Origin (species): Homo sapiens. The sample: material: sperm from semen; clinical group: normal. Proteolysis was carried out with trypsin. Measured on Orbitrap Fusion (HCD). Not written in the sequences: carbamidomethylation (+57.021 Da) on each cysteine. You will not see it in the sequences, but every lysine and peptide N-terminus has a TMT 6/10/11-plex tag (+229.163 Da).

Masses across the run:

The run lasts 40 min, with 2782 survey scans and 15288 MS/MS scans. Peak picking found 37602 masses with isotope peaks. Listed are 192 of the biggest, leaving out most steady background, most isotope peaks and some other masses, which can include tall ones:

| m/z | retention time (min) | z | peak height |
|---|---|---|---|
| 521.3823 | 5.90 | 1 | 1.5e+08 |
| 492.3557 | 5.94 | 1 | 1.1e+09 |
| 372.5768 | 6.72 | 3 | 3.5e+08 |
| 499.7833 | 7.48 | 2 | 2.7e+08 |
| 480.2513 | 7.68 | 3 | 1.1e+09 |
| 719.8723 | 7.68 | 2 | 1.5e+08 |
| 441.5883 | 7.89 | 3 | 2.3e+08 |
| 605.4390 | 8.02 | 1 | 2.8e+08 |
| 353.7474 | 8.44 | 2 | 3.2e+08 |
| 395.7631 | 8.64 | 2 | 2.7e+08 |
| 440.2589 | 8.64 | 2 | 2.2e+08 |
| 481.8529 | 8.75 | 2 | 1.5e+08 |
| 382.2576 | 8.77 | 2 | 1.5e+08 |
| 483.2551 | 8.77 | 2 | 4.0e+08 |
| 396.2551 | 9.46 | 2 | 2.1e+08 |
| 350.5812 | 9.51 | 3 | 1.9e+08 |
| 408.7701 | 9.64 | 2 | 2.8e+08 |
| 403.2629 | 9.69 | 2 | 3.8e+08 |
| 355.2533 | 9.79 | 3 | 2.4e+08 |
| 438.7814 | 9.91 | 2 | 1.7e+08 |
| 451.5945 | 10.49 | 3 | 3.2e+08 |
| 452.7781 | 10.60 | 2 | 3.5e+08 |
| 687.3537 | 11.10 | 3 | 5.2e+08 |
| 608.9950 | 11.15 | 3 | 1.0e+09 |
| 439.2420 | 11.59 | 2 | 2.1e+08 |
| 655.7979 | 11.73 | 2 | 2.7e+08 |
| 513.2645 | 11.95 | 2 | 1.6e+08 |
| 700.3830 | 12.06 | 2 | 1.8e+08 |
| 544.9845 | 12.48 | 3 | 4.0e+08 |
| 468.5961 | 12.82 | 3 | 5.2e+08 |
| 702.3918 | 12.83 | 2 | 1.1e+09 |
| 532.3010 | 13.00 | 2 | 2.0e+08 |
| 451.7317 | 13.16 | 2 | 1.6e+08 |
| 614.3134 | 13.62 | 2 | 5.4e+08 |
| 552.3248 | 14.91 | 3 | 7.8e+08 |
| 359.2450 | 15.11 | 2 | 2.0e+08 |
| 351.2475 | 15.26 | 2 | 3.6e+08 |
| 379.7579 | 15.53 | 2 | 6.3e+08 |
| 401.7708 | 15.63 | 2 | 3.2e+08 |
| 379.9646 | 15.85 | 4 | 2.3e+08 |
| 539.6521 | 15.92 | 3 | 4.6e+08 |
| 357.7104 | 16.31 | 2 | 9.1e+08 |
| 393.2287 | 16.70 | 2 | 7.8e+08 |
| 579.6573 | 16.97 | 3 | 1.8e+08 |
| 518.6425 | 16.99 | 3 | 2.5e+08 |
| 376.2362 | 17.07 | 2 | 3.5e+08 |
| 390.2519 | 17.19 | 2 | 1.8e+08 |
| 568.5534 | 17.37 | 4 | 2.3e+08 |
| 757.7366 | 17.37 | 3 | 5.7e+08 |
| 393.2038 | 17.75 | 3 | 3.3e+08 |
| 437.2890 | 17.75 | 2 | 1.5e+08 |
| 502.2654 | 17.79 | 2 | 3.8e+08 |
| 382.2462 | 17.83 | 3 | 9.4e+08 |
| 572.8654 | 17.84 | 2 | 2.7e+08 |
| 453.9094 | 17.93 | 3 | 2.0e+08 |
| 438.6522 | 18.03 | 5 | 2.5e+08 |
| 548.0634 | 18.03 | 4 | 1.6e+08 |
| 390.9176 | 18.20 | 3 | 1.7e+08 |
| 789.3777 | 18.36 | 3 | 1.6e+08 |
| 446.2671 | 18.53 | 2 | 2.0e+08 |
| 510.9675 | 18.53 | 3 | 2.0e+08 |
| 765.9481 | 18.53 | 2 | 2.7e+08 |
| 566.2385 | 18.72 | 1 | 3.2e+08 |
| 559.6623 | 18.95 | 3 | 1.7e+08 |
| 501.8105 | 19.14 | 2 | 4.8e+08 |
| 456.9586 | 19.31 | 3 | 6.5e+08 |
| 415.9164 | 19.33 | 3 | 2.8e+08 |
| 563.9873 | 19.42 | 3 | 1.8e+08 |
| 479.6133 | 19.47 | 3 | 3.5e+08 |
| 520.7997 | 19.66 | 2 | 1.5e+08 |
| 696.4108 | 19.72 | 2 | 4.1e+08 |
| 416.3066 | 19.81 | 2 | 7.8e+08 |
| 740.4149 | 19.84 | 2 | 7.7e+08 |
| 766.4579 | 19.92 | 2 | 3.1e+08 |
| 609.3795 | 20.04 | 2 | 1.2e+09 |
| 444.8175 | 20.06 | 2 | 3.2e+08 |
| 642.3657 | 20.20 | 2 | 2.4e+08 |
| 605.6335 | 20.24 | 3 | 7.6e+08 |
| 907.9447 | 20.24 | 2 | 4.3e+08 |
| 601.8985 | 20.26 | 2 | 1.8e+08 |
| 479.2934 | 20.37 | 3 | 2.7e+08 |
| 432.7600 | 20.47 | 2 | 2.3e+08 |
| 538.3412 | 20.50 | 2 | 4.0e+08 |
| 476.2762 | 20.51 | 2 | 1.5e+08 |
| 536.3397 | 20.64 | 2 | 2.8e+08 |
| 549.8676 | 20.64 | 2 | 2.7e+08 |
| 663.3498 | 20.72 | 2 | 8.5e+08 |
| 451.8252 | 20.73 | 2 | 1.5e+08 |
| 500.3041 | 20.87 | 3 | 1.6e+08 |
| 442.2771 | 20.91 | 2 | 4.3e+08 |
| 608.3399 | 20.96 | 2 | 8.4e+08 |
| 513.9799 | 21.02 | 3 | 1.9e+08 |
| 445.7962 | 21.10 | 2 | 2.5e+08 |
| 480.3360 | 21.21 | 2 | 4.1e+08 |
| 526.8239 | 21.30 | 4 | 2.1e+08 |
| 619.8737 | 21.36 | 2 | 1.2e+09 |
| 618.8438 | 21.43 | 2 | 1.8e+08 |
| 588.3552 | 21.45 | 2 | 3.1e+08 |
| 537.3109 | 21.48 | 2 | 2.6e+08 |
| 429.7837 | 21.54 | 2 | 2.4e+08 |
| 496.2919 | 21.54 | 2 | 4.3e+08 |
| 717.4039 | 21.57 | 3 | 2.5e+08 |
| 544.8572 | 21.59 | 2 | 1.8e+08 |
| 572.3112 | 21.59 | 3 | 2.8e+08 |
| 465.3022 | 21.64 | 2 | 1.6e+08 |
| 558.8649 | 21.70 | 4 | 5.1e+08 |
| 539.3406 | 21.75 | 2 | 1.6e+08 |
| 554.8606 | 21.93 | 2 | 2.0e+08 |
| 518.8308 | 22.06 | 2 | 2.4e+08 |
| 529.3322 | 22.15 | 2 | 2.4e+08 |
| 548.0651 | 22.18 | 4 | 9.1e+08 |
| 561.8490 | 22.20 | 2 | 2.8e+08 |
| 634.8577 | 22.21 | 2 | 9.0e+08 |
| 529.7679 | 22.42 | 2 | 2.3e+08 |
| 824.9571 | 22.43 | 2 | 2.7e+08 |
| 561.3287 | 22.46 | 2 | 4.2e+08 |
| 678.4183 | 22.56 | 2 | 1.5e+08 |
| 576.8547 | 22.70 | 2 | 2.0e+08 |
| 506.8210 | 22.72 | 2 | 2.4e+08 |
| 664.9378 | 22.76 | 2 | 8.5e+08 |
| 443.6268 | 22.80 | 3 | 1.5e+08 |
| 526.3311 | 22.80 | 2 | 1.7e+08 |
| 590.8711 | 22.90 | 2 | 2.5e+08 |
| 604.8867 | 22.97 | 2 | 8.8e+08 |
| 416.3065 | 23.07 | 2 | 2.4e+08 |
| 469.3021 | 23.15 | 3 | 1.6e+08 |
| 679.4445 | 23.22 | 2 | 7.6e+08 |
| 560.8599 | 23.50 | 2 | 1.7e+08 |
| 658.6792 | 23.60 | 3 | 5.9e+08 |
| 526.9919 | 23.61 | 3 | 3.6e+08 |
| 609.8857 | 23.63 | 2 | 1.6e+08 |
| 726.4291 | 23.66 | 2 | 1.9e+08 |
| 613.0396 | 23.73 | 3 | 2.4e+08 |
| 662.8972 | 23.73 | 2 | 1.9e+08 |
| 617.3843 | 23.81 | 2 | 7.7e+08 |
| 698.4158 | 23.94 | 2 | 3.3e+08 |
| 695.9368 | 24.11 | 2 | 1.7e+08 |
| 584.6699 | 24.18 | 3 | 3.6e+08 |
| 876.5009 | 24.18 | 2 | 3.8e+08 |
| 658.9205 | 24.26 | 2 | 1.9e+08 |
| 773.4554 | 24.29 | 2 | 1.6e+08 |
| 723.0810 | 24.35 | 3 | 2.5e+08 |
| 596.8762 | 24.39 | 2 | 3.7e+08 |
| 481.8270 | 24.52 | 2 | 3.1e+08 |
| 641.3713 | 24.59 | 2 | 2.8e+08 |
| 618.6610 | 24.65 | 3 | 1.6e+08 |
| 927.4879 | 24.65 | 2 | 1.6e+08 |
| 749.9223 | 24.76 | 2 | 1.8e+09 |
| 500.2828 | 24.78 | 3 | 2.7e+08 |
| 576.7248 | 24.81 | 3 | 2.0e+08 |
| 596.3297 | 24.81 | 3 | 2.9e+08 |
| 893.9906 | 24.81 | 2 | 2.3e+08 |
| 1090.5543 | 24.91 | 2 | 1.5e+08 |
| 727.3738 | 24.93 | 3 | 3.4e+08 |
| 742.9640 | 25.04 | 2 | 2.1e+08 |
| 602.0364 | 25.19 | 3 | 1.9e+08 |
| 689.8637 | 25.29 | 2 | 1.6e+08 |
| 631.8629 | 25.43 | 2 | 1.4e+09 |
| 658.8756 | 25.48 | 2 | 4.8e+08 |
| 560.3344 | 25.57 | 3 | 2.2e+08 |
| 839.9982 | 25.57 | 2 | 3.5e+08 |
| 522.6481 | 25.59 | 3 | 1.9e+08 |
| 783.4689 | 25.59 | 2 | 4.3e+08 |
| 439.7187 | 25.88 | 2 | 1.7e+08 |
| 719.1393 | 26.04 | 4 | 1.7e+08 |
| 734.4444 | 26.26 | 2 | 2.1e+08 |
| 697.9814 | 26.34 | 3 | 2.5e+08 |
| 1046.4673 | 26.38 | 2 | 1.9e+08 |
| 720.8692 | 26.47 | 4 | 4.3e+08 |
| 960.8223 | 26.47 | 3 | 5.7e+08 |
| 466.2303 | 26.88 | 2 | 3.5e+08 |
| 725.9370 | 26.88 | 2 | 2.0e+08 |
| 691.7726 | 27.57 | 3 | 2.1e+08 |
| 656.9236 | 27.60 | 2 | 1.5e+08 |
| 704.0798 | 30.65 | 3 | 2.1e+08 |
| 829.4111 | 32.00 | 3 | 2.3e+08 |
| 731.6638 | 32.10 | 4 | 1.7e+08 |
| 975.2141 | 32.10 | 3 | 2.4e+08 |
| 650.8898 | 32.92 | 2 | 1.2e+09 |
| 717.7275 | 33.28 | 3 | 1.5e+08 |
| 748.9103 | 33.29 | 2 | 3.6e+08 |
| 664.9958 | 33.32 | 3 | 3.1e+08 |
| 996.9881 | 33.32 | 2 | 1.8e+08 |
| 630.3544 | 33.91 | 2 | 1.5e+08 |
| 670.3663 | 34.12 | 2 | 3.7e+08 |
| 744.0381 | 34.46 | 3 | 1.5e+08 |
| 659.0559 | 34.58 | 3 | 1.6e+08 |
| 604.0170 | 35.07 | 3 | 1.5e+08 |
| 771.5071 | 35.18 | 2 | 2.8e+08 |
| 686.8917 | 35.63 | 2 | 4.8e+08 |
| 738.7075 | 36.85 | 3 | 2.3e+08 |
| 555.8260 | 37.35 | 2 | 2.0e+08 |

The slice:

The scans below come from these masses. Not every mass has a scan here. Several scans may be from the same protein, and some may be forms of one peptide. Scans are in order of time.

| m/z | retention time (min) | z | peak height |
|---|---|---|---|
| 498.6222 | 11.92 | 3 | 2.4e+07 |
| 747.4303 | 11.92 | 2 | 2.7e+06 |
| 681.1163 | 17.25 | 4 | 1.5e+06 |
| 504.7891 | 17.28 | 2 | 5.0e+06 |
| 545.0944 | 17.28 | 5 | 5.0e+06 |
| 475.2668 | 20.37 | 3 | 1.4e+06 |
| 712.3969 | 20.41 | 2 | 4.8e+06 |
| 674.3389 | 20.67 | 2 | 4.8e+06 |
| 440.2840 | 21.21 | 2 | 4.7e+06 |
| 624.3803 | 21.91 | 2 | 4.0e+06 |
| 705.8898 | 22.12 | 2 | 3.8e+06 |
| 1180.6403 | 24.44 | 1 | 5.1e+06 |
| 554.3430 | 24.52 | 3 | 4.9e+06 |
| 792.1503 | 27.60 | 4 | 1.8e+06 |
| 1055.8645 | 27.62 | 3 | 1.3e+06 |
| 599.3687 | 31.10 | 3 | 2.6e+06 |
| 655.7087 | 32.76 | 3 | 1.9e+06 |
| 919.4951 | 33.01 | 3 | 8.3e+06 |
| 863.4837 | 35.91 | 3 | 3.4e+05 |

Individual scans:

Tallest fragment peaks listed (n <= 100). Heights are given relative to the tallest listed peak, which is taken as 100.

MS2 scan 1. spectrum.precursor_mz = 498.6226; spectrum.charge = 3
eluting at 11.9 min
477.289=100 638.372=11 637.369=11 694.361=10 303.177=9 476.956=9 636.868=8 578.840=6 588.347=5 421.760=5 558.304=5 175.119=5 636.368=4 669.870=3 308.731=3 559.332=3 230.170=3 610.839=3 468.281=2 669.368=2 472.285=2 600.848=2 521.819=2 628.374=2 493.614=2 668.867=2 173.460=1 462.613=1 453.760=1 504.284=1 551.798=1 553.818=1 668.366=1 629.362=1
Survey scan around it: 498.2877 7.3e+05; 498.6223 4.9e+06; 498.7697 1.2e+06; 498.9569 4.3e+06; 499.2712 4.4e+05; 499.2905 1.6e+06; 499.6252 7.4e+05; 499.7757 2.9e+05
Top candidate: M(ox)KGDTVNVR - 0.90
Peak identities:
m/z 175.119: y1
m/z 230.170: tag ion
m/z 453.760: b4++
m/z 477.289: precursor-CH4SO+++
m/z 504.284: b5++
m/z 553.818: b6++
m/z 559.332: y8++
m/z 588.347: y5
m/z 610.839: b7++

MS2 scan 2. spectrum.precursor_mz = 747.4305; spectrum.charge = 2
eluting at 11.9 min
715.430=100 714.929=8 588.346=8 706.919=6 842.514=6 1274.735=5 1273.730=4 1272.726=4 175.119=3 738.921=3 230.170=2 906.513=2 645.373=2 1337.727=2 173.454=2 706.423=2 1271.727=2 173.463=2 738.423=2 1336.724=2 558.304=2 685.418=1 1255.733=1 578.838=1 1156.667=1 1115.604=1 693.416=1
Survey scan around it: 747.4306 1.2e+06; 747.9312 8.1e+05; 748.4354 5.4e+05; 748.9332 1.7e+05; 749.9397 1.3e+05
Top candidate: M(ox)KGDTVNVR - 0.90
Peak identities:
m/z 175.119: y1
m/z 230.170: tag ion
m/z 588.346: y5
m/z 715.430: precursor-CH4SO++
m/z 738.423: precursor-H2O++
m/z 738.921: precursor-NH3++
m/z 842.514: b4-CH4SO
m/z 906.513: b4
m/z 1156.667: b7-CH4SO
m/z 1255.733: b8-CH4SO

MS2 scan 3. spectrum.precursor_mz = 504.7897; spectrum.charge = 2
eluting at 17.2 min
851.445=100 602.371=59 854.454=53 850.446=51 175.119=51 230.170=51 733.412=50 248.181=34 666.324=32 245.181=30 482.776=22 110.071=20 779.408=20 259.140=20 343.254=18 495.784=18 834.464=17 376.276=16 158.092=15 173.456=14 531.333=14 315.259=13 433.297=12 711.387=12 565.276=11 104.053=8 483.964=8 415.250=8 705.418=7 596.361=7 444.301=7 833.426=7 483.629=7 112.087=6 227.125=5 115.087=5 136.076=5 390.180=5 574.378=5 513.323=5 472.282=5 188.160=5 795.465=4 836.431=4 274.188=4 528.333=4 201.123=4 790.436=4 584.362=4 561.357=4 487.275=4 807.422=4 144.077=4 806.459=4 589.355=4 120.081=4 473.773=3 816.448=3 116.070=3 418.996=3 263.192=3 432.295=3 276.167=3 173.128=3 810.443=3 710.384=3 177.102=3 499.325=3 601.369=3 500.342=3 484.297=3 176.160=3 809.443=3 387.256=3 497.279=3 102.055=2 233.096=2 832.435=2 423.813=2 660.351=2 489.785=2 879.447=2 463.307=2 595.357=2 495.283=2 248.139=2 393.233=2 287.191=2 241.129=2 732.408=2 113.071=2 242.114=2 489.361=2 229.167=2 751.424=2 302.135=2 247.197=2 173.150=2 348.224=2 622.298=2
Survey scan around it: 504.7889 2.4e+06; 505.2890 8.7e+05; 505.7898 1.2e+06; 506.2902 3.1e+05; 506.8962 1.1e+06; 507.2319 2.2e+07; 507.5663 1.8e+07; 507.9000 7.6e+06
Top candidate: LTSAMTR - 0.99
Peak identities:
m/z 104.053: immonium M
m/z 112.087: immonium R-NH3
m/z 158.092: y1-NH3
m/z 175.119: y1
m/z 230.170: tag ion
m/z 259.140: y2-NH3
m/z 276.167: y2
m/z 315.259: a1
m/z 343.254: b1
m/z 390.180: y3-NH3
m/z 444.301: b2
m/z 495.784: precursor-H2O++
m/z 513.323: b3-H2O
m/z 531.333: b3
m/z 565.276: y5
m/z 574.378: a4
m/z 584.362: b4-H2O
m/z 602.371: b4
m/z 666.324: y6
m/z 705.418: a5
m/z 733.412: b5
m/z 806.459: a6
m/z 816.448: b6-H2O
m/z 834.464: b6

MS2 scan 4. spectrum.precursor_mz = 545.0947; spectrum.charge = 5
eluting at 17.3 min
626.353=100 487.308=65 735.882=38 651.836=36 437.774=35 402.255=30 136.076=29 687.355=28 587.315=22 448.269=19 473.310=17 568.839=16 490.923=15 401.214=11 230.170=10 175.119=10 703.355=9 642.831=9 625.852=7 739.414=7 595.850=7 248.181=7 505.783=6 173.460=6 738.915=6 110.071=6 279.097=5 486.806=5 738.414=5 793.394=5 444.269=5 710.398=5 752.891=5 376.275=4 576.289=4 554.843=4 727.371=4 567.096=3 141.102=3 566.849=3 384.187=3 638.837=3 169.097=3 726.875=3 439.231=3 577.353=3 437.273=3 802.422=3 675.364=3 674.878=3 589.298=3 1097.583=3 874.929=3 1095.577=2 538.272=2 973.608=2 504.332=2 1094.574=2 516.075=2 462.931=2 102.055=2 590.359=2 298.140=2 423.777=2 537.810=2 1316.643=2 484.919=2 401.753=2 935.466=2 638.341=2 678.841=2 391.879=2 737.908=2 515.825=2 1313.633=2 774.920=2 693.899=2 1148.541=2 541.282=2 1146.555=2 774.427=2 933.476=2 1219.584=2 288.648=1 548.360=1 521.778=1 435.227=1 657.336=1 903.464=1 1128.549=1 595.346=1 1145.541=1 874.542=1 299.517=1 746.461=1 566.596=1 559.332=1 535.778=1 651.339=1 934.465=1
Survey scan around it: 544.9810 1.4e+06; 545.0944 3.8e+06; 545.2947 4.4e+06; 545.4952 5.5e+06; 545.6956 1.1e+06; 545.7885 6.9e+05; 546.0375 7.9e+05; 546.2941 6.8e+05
Top candidate: KTDAVYDPAEYDKHPER - 0.99
Peak identities:
m/z 102.055: immonium E
m/z 110.071: immonium H
m/z 136.076: immonium Y
m/z 141.102: int PA-CO
m/z 169.097: int PA
m/z 175.119: y1
m/z 230.170: tag ion
m/z 279.097: int YD
m/z 298.140: int PAE
m/z 384.187: y3-NH3
m/z 391.879: y7+++
m/z 401.214: y3
m/z 402.255: b3++
m/z 437.774: b4++
m/z 448.269: y5++
m/z 487.308: b5++
m/z 490.923: y10+++
m/z 505.783: y6++
m/z 538.272: y4
m/z 568.839: b6++
m/z 587.315: y7++
m/z 626.353: b7++
m/z 642.831: y8-H2O++
m/z 651.836: y8++
m/z 674.878: b8++
m/z 678.841: y9-NH3++
m/z 687.355: y9++
m/z 710.398: b9++
m/z 726.875: y10-H2O++
m/z 727.371: y10-NH3++
m/z 735.882: y10++
m/z 774.920: b10++
m/z 793.394: y11++
m/z 874.542: b4
m/z 874.929: y12++
m/z 973.608: b5

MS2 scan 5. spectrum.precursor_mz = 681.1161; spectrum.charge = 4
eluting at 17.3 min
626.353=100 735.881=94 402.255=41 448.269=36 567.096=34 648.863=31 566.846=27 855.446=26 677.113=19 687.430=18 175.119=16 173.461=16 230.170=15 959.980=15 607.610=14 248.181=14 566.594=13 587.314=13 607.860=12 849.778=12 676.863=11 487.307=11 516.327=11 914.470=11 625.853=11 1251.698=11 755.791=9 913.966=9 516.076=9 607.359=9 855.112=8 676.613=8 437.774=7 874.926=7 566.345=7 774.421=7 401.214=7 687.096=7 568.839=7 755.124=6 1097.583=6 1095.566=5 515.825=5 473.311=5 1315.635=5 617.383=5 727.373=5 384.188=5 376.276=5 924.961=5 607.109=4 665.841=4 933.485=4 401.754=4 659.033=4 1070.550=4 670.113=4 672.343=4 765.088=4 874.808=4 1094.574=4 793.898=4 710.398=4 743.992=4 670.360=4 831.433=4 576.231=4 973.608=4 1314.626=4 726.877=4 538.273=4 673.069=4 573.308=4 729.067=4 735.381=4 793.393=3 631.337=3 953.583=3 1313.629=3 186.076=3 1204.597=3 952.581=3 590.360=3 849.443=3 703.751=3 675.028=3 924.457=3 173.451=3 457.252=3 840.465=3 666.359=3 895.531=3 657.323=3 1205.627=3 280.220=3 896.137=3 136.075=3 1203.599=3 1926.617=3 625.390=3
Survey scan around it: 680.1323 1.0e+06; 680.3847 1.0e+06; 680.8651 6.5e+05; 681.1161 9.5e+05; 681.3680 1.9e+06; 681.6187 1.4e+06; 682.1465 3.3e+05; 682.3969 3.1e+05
Same neutral mass as scan 4, in a different charge state and at about the same time. The peaks in common include that scan's y1, y3, y4, y5++, y7++, y10++, y11++ and y12++.
Top candidate: KTDAVYDPAEYDKHPER - 0.99
Peak identities:
m/z 136.075: immonium Y
m/z 175.119: y1
m/z 230.170: tag ion
m/z 384.188: y3-NH3
m/z 401.214: y3
m/z 402.255: b3++
m/z 437.774: b4++
m/z 448.269: y5++
m/z 487.307: b5++
m/z 538.273: y4
m/z 568.839: b6++
m/z 576.231: int PAEYD
m/z 587.314: y7++
m/z 626.353: b7++
m/z 676.613: precursor-H2O++++
m/z 676.863: precursor-NH3++++
m/z 677.113: precursor-NH3++++ iso1
m/z 710.398: b9++
m/z 726.877: y10-H2O++
m/z 727.373: y10-NH3++
m/z 735.881: y10++
m/z 774.421: b14+++
m/z 793.393: y11++
m/z 793.898: y11++ iso1
m/z 849.778: b16+++
m/z 874.926: y12++
m/z 895.531: y5
m/z 913.966: b12++
m/z 914.470: b12++ iso1
m/z 924.457: y13++
m/z 924.961: y13++ iso1
m/z 933.485: int PAEYDK
m/z 959.980: y14++
m/z 973.608: b5
m/z 1251.698: b7

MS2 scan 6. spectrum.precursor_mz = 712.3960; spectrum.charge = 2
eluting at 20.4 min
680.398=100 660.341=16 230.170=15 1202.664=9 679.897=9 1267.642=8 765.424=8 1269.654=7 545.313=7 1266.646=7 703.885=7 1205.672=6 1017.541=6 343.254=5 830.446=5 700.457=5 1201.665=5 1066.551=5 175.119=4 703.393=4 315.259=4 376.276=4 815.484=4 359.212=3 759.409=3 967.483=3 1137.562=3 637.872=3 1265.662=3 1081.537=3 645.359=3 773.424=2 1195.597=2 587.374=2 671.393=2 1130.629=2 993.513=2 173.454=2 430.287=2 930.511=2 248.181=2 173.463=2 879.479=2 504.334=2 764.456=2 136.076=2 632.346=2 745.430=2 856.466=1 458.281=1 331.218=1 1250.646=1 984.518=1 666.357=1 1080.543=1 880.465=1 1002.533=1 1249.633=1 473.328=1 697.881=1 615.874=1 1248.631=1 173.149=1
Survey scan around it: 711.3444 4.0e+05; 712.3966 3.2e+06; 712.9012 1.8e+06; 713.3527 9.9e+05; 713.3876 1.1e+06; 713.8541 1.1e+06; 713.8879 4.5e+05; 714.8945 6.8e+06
Top candidate: ISDDLM(ox)QK - 0.99
Peak identities:
m/z 230.170: tag ion
m/z 315.259: a1
m/z 343.254: b1
m/z 376.276: y1
m/z 430.287: b2
m/z 504.334: y2
m/z 545.313: b3
m/z 587.374: y3-CH4SO
m/z 632.346: a4
m/z 660.341: b4
m/z 680.398: precursor-CH4SO++
m/z 700.457: y4-CH4SO
m/z 703.393: precursor-H2O++
m/z 703.885: precursor-NH3++
m/z 745.430: a5
m/z 764.456: y4
m/z 773.424: b5
m/z 815.484: y5-CH4SO
m/z 856.466: b6-CH4SO
m/z 879.479: y5
m/z 930.511: y6-CH4SO
m/z 984.518: b7-CH4SO
m/z 1017.541: y7-CH4SO
m/z 1081.537: y7

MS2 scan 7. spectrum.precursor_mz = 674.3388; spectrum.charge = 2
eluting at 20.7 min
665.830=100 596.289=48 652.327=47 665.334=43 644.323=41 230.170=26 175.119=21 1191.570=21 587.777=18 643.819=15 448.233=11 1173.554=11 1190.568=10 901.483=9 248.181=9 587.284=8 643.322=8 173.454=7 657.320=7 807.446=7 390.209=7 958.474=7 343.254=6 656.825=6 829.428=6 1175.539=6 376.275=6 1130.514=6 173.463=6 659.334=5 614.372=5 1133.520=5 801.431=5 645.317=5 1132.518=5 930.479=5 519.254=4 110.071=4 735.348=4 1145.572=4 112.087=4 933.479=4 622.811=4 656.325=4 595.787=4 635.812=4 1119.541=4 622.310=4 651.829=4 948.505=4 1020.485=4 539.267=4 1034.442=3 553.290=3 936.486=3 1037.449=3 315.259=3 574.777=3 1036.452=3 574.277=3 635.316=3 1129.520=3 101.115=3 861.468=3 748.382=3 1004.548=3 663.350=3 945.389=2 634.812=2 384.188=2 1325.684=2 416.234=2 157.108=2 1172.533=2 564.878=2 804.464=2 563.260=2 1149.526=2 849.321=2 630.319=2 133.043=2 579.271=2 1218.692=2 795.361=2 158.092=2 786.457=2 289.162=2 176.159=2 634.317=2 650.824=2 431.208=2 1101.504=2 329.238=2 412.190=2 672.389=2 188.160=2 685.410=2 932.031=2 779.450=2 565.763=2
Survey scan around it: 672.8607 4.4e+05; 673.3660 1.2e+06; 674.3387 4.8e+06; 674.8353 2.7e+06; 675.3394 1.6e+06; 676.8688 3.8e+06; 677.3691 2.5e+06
Top candidate: LSTFEETNR plus a sodium ion in place of a proton (+21.982 Da), site not determined - 0.40
Peak identities:
m/z 112.087: immonium R-NH3
m/z 157.108: y1-H2O
m/z 158.092: y1-NH3
m/z 175.119: y1
m/z 230.170: tag ion
m/z 289.162: y2
m/z 315.259: a1
m/z 343.254: b1
m/z 390.209: y3
m/z 519.254: y4
m/z 665.334: precursor-H2O++
m/z 665.830: precursor-NH3++
m/z 801.431: a5
m/z 829.428: b5
m/z 930.479: a6
m/z 958.474: b6
m/z 1145.572: a8
m/z 1173.554: b8

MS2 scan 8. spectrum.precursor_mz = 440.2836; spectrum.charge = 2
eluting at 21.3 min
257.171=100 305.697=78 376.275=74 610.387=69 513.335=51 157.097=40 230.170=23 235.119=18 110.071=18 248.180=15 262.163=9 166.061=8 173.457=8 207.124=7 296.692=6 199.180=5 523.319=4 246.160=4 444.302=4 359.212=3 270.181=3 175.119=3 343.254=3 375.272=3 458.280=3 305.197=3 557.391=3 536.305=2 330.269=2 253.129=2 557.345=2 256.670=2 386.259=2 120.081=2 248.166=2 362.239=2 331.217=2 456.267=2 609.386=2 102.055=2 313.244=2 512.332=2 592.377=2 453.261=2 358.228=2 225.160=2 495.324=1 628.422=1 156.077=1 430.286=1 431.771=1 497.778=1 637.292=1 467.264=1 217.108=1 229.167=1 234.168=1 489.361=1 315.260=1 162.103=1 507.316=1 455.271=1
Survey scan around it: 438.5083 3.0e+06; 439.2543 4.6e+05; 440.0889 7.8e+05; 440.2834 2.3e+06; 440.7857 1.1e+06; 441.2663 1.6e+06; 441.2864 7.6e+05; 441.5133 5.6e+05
Top candidate: no reliable match

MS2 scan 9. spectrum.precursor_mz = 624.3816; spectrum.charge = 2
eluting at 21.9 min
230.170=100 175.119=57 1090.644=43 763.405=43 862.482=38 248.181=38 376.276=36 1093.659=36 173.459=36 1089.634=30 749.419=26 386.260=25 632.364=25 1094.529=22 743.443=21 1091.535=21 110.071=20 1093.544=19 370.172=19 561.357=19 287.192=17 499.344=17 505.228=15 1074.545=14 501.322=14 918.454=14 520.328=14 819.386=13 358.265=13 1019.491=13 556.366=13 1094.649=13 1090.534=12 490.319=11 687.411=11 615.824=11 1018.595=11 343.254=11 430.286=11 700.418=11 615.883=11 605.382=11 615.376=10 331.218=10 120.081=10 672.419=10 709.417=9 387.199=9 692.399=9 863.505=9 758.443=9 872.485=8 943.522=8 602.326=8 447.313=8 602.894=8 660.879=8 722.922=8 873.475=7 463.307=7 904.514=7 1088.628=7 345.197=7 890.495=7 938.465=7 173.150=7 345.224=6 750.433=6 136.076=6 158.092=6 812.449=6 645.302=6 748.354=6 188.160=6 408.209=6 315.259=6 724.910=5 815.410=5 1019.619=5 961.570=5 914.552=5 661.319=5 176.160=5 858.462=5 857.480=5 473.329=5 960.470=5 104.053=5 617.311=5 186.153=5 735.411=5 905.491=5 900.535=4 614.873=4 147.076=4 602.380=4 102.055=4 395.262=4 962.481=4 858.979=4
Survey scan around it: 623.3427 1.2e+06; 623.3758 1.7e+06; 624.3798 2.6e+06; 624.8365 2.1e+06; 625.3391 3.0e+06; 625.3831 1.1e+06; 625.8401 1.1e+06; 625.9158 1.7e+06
Top candidate: GVLGMANK - 0.99
Peak identities:
m/z 104.053: immonium M
m/z 230.170: tag ion
m/z 287.192: b1
m/z 358.265: a2
m/z 376.276: y1
m/z 386.260: b2
m/z 490.319: y2
m/z 499.344: b3
m/z 556.366: b4
m/z 561.357: y3
m/z 615.376: precursor-H2O++
m/z 615.883: precursor-H2O++ iso1
m/z 687.411: b5
m/z 692.399: y4
m/z 749.419: y5
m/z 758.443: b6
m/z 872.485: b7
m/z 961.570: y7

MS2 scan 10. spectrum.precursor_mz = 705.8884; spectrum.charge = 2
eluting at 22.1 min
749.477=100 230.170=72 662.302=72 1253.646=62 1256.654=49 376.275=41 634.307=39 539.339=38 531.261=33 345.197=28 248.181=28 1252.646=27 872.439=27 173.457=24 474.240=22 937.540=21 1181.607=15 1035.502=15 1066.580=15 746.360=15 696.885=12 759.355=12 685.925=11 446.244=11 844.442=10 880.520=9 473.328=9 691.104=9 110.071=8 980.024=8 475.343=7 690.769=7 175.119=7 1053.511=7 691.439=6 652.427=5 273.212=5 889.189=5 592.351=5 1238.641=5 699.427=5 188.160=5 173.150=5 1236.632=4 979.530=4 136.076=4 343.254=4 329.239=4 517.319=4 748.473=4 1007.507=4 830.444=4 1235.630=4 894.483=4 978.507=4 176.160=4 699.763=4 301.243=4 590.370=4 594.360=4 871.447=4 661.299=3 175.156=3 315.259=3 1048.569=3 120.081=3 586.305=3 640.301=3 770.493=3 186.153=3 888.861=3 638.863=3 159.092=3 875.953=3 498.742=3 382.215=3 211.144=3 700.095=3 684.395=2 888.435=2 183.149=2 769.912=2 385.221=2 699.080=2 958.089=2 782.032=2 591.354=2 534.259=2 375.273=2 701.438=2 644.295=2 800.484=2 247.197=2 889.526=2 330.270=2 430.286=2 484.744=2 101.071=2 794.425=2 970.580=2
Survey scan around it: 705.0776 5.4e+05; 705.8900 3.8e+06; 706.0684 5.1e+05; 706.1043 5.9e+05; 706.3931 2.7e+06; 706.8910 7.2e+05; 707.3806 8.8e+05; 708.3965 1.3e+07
Top candidate: DEGMPIYK - 0.99
Peak identities:
m/z 136.076: immonium Y
m/z 183.149: int PI-CO
m/z 211.144: int PI
m/z 230.170: tag ion
m/z 345.197: b1
m/z 376.275: y1
m/z 446.244: a2
m/z 474.240: b2
m/z 531.261: b3
m/z 539.339: y2
m/z 634.307: a4
m/z 644.295: b4-H2O
m/z 652.427: y3
m/z 662.302: b4
m/z 696.885: precursor-H2O++
m/z 749.477: y4
m/z 759.355: b5
m/z 844.442: a6
m/z 872.439: b6
m/z 880.520: y5
m/z 937.540: y6
m/z 1007.507: a7
m/z 1035.502: b7
m/z 1048.569: y7-H2O
m/z 1066.580: y7

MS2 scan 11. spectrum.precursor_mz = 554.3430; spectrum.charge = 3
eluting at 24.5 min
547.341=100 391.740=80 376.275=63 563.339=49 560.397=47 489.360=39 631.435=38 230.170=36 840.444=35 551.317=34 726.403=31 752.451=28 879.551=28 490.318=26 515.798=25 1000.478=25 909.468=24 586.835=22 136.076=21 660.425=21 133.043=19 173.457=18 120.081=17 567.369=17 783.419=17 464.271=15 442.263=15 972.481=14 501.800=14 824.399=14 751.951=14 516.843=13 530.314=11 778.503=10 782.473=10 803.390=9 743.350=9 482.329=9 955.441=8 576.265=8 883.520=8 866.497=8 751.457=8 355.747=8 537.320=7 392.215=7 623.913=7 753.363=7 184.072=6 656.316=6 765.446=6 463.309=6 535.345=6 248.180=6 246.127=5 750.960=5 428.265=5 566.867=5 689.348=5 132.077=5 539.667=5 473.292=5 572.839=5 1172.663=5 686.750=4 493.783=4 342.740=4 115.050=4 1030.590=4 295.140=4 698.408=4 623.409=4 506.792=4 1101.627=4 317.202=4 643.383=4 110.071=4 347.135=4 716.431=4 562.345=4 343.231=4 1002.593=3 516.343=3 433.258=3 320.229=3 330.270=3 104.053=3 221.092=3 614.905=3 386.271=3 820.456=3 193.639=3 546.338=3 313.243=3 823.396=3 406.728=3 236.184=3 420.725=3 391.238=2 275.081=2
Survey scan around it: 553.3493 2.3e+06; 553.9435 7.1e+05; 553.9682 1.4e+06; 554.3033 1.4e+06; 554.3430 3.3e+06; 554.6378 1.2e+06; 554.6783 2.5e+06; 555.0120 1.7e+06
Top candidate: RIPADTFAALK - 0.99
Peak identities:
m/z 120.081: immonium F
m/z 193.639: b1++
m/z 230.170: tag ion
m/z 376.275: y1
m/z 386.271: b1
m/z 391.740: b5++
m/z 433.258: b6-H2O++
m/z 442.263: b6++
m/z 482.329: b2-NH3
m/z 489.360: y2
m/z 506.792: b7-H2O++
m/z 515.798: b7++
m/z 551.317: b8++
m/z 560.397: y3
m/z 586.835: b9++
m/z 631.435: y4
m/z 643.383: b10++
m/z 765.446: b5-NH3
m/z 778.503: y5
m/z 782.473: b5
m/z 866.497: b6-NH3
m/z 879.551: y6
m/z 883.520: b6
m/z 1002.593: a7
m/z 1030.590: b7
m/z 1101.627: b8
m/z 1172.663: b9
Likely also present: SFVYGGCLGNK (3+), giving b2 464.271, y2 490.318, y3 547.341, b3 563.339, y4 660.425, b4 726.403, b5 783.419, y5 820.456, b6 840.444, b7 1000.478

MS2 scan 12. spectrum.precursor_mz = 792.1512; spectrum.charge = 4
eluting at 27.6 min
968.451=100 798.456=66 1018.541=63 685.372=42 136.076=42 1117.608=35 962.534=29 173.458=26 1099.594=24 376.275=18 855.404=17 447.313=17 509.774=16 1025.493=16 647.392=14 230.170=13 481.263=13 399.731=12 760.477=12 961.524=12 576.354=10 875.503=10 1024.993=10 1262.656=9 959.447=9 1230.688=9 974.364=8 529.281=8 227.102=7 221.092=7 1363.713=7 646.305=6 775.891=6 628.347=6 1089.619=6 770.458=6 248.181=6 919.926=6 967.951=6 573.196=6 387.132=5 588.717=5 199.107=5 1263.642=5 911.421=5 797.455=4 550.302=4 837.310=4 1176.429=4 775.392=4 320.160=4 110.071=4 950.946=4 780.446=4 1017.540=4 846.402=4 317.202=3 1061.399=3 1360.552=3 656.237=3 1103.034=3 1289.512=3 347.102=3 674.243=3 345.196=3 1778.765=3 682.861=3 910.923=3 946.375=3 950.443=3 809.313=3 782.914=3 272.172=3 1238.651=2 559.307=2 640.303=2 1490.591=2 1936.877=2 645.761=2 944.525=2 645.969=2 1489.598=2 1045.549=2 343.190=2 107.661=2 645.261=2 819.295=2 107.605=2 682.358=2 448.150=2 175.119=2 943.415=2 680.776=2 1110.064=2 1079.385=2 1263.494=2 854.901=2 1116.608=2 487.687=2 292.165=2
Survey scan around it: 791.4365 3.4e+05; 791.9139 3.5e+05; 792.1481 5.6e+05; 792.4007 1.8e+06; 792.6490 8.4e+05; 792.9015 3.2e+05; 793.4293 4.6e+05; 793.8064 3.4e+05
Top candidate: SPDVGLYGVIPECGETYHSDLAEAK - 0.99
Peak identities:
m/z 110.071: immonium H
m/z 136.076: immonium Y
m/z 199.107: int PE-CO
m/z 221.092: int YG
m/z 227.102: int PE
m/z 230.170: tag ion
m/z 317.202: b1
m/z 320.160: int YGV
m/z 347.102: int ECG
m/z 376.275: y1
m/z 387.132: int PEC
m/z 447.313: y2
m/z 448.150: int CGET
m/z 529.281: b3
m/z 550.302: y8++
m/z 573.196: int PECGE
m/z 576.354: y3
m/z 628.347: b4
m/z 645.969: y15+++
m/z 647.392: y4
m/z 674.243: int PECGET
m/z 682.358: y10++
m/z 682.861: y10++ iso1
m/z 685.372: b5
m/z 760.477: y5
m/z 770.458: a6
m/z 775.392: y12++
m/z 775.891: y12++ iso1
m/z 780.446: b6-H2O
m/z 798.456: b6
m/z 846.402: y13-H2O++
m/z 855.404: y13++
m/z 875.503: y6
m/z 910.923: y14-H2O++
m/z 911.421: y14-H2O++ iso1
m/z 919.926: y14++
m/z 944.525: y7-H2O
m/z 959.447: y15-H2O++
m/z 961.524: b7
m/z 962.534: y7
m/z 968.451: y15++
m/z 1018.541: b8
m/z 1024.993: y16++
m/z 1025.493: y16++ iso1
m/z 1089.619: a9
m/z 1099.594: y8
m/z 1103.034: y18++
m/z 1117.608: b9
m/z 1230.688: b10
m/z 1262.656: y9
m/z 1363.713: y10

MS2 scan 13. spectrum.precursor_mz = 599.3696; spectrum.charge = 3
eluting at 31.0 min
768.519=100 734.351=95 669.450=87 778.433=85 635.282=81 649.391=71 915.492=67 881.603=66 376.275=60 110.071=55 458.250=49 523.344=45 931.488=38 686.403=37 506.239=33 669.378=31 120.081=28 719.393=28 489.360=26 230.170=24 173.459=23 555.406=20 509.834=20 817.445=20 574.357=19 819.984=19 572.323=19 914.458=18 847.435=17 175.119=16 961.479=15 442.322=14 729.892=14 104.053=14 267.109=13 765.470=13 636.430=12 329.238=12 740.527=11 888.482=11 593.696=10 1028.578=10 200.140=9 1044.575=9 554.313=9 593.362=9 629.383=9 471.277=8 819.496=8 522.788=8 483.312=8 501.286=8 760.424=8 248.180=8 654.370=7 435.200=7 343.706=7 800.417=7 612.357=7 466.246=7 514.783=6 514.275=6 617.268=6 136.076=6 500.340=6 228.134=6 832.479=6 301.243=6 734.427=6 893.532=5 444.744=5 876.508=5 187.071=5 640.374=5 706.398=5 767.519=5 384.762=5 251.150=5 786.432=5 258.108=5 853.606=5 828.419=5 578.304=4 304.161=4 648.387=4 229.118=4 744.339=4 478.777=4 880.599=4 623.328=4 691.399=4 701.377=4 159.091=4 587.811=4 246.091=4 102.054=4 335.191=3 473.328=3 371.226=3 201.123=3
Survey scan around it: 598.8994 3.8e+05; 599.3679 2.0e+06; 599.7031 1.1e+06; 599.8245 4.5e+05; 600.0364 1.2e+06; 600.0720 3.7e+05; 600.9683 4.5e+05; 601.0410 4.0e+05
Top candidate: VLLNVIHECLK - 0.99
Peak identities:
m/z 102.054: immonium E
m/z 110.071: immonium H
m/z 200.140: int LN-CO
m/z 228.134: int LN
m/z 230.170: tag ion
m/z 251.150: int IH
m/z 267.109: int HE
m/z 301.243: a1
m/z 329.238: b1
m/z 376.275: y1
m/z 442.322: b2
m/z 458.250: y5++
m/z 489.360: y2
m/z 509.834: b7++
m/z 555.406: b3
m/z 574.357: b8++
m/z 593.362: precursor-H2O+++
m/z 593.696: precursor-NH3+++
m/z 649.391: y3
m/z 654.370: b9++
m/z 669.378: y9-NH3++
m/z 669.450: b4
m/z 734.427: y10++
m/z 740.527: a5
m/z 760.424: y4-H2O
m/z 768.519: b5
m/z 778.433: y4
m/z 853.606: a6
m/z 881.603: b6
m/z 915.492: y5
m/z 1028.578: y6

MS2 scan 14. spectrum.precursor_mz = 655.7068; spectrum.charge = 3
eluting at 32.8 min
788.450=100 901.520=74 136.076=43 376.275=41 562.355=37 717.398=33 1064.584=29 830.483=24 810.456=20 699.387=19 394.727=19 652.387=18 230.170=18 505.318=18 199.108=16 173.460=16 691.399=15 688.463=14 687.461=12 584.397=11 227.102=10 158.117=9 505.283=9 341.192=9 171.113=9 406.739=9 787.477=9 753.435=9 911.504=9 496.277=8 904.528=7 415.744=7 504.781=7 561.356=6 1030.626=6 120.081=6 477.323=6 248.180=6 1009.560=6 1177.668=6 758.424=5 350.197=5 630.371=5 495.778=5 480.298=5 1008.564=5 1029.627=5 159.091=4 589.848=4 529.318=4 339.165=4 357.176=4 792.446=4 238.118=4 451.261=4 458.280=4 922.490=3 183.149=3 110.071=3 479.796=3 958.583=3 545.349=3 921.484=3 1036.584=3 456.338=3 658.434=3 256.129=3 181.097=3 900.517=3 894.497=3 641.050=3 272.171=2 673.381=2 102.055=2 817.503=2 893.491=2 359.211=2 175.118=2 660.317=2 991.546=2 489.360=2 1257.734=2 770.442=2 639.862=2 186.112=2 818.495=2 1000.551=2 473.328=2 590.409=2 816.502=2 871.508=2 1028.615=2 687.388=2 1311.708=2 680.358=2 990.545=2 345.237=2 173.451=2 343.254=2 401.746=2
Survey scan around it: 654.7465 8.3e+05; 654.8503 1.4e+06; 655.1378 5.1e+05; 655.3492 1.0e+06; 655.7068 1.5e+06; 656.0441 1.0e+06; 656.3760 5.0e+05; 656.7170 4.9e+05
Top candidate: EVATSLAYLPEWK - 0.99
Peak identities:
m/z 102.055: immonium E
m/z 136.076: immonium Y
m/z 159.091: immonium W
m/z 171.113: int VA
m/z 199.108: int PE-CO
m/z 227.102: int PE
m/z 230.170: tag ion
m/z 359.211: b1
m/z 376.275: y1
m/z 394.727: y4++
m/z 458.280: b2
m/z 529.318: b3
m/z 562.355: y2
m/z 630.371: b4
m/z 673.381: y3-H2O
m/z 691.399: y3
m/z 699.387: b5-H2O
m/z 717.398: b5
m/z 770.442: y4-H2O
m/z 788.450: y4
m/z 830.483: b6
m/z 901.520: b7
m/z 1036.584: a8
m/z 1064.584: b8
m/z 1177.668: b9

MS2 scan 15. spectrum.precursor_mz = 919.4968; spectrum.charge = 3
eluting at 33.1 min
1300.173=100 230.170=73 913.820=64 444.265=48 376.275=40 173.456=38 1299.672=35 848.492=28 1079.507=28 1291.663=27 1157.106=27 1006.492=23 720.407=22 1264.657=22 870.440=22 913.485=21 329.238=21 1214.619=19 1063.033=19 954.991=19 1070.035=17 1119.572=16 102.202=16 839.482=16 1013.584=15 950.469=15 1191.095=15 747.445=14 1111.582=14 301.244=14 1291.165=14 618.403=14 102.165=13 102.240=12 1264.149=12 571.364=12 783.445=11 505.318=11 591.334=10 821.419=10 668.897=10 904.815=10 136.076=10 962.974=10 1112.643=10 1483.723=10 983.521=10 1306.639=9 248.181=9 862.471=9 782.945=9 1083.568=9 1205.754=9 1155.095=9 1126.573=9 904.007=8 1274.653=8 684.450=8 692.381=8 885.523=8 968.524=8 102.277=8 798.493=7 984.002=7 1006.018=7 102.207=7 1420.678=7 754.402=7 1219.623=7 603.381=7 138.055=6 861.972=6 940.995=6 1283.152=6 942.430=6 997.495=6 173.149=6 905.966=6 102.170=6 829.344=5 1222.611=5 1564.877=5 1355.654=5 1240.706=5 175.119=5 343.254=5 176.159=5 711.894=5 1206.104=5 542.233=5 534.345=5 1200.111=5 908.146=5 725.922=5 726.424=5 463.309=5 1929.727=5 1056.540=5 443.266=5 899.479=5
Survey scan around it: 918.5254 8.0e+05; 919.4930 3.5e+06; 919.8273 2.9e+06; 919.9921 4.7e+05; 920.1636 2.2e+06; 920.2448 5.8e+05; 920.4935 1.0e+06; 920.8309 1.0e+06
Top candidate: VDFTEEEINNMKTELEK - 0.99
Peak identities:
m/z 230.170: tag ion
m/z 301.244: a1
m/z 329.238: b1
m/z 376.275: y1
m/z 444.265: b2
m/z 505.318: y2
m/z 591.334: b3
m/z 603.381: y6++
m/z 618.403: y3
m/z 668.897: y7++
m/z 692.381: b4
m/z 725.922: y8++
m/z 726.424: y8++ iso1
m/z 747.445: y4
m/z 782.945: y9++
m/z 783.445: y9++ iso1
m/z 821.419: b5
m/z 839.482: y10++
m/z 848.492: y5
m/z 904.007: y11++
m/z 913.485: precursor-H2O+++
m/z 913.820: precursor-NH3+++
m/z 950.469: b6
m/z 954.991: b12++
m/z 968.524: y12++
m/z 1070.035: b14++
m/z 1079.507: b7
m/z 1083.568: y14++
m/z 1126.573: b15++
m/z 1157.106: y15++
m/z 1191.095: b16++
m/z 1205.754: y6
m/z 1206.104: y16-NH3++
m/z 1214.619: y16++
m/z 1306.639: b9
m/z 1420.678: b10
m/z 1564.877: y9

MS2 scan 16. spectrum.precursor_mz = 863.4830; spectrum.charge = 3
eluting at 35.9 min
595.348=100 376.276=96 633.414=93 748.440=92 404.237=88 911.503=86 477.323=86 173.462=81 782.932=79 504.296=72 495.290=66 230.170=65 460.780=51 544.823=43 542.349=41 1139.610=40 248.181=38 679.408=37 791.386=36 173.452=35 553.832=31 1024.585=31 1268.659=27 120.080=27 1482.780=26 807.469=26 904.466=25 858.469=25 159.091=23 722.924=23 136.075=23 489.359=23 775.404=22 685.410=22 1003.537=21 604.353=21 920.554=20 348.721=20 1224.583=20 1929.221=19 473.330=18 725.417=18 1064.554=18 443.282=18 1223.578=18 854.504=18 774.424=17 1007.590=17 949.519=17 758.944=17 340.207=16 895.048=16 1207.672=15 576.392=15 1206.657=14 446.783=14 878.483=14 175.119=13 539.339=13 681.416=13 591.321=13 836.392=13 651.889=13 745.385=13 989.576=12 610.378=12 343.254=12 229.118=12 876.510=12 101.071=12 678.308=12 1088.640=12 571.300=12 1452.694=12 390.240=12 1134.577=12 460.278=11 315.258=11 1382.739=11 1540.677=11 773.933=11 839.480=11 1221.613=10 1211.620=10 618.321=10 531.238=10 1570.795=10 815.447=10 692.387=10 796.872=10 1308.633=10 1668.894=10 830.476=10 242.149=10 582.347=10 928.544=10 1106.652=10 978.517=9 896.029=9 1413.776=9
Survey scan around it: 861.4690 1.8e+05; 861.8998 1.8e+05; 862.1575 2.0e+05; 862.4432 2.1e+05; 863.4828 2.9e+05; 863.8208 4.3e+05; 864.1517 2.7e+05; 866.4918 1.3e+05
Top candidate: NVVHQLSVTLEDLYN(deam)GVTK - 0.99
Peak identities:
m/z 101.071: immonium Q
m/z 136.075: immonium Y
m/z 229.118: int DL
m/z 230.170: tag ion
m/z 242.149: int QL
m/z 340.207: b4++
m/z 376.276: y1
m/z 404.237: b5++
m/z 443.282: b2
m/z 460.780: b6++
m/z 477.323: y2
m/z 495.290: b7-H2O++
m/z 504.296: b7++
m/z 542.349: b3
m/z 544.823: b8-H2O++
m/z 553.832: b8++
m/z 576.392: y3
m/z 595.348: b9-H2O++
m/z 604.353: b9++
m/z 633.414: y4
m/z 651.889: b10-H2O++
m/z 679.408: b4
m/z 725.417: b11++
m/z 748.440: y5
m/z 773.933: b12-H2O++
m/z 774.424: b12-NH3++
m/z 782.932: b12++
m/z 807.469: b5
m/z 839.480: b13++
m/z 911.503: y6
m/z 920.554: b6
m/z 978.517: b15++
m/z 989.576: b7-H2O
m/z 1007.590: b7
m/z 1024.585: y7
m/z 1088.640: b8-H2O
m/z 1106.652: b8
m/z 1139.610: y8
m/z 1268.659: y9
m/z 1482.780: y11
m/z 1668.894: y13

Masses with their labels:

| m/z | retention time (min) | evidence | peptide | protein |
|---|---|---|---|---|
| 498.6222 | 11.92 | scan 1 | M(ox)KGDTVNVR | ODF2 |
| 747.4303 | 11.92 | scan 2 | M(ox)KGDTVNVR | ODF2 |
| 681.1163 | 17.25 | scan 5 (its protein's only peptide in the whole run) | KTDAVYDPAEYDKHPER | AASS (rests on one peptide) |
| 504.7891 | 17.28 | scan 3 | LTSAMTR | ARHGEF1 |
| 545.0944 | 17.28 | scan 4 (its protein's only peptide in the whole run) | KTDAVYDPAEYDKHPER | AASS (rests on one peptide) |
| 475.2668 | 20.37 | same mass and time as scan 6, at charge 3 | ISDDLM(ox)QK | PSMD3 |
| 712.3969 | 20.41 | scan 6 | ISDDLM(ox)QK | PSMD3 |
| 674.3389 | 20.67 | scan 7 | LSTFEETNR and a sodium ion in place of a proton (+21.982 Da), position not fixed by the fragments (only a guess) | ODF2, if the peptide is right |
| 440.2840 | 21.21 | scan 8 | not assigned | - |
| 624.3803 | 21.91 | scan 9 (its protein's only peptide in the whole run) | GVLGMANK | PPIL6 (rests on one peptide) |
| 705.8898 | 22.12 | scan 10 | DEGMPIYK | DNAJA4 |
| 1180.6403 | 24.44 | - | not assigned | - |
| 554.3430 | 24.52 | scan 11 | RIPADTFAALK | IQGAP1 |
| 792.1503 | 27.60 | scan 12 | SPDVGLYGVIPECGETYHSDLAEAK | IQGAP1 |
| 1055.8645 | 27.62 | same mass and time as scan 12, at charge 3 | SPDVGLYGVIPECGETYHSDLAEAK | IQGAP1 |
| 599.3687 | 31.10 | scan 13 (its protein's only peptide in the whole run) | VLLNVIHECLK | MAP3K4 (rests on one peptide) |
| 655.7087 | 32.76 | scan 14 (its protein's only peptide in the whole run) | EVATSLAYLPEWK | TCAF1 (rests on one peptide) |
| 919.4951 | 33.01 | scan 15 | VDFTEEEINNMKTELEK | IQGAP1 |
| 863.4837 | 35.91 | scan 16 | NVVHQLSVTLEDLYN(deam)GVTK | DNAJA4 |

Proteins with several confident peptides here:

- Scans 10 and 16: 2 peptides of DnaJ homolog subfamily A member 4 (DNAJA4, Q8WW22). These scans cover residues 107-125 and 306-313 of its 397 residues.
- Scans 11, 12 and 15: 3 peptides of Ras GTPase-activating-like protein IQGAP1 (IQGAP1, P46940). These scans cover residues 175-191, 231-241 and 648-672 of its 1657 residues.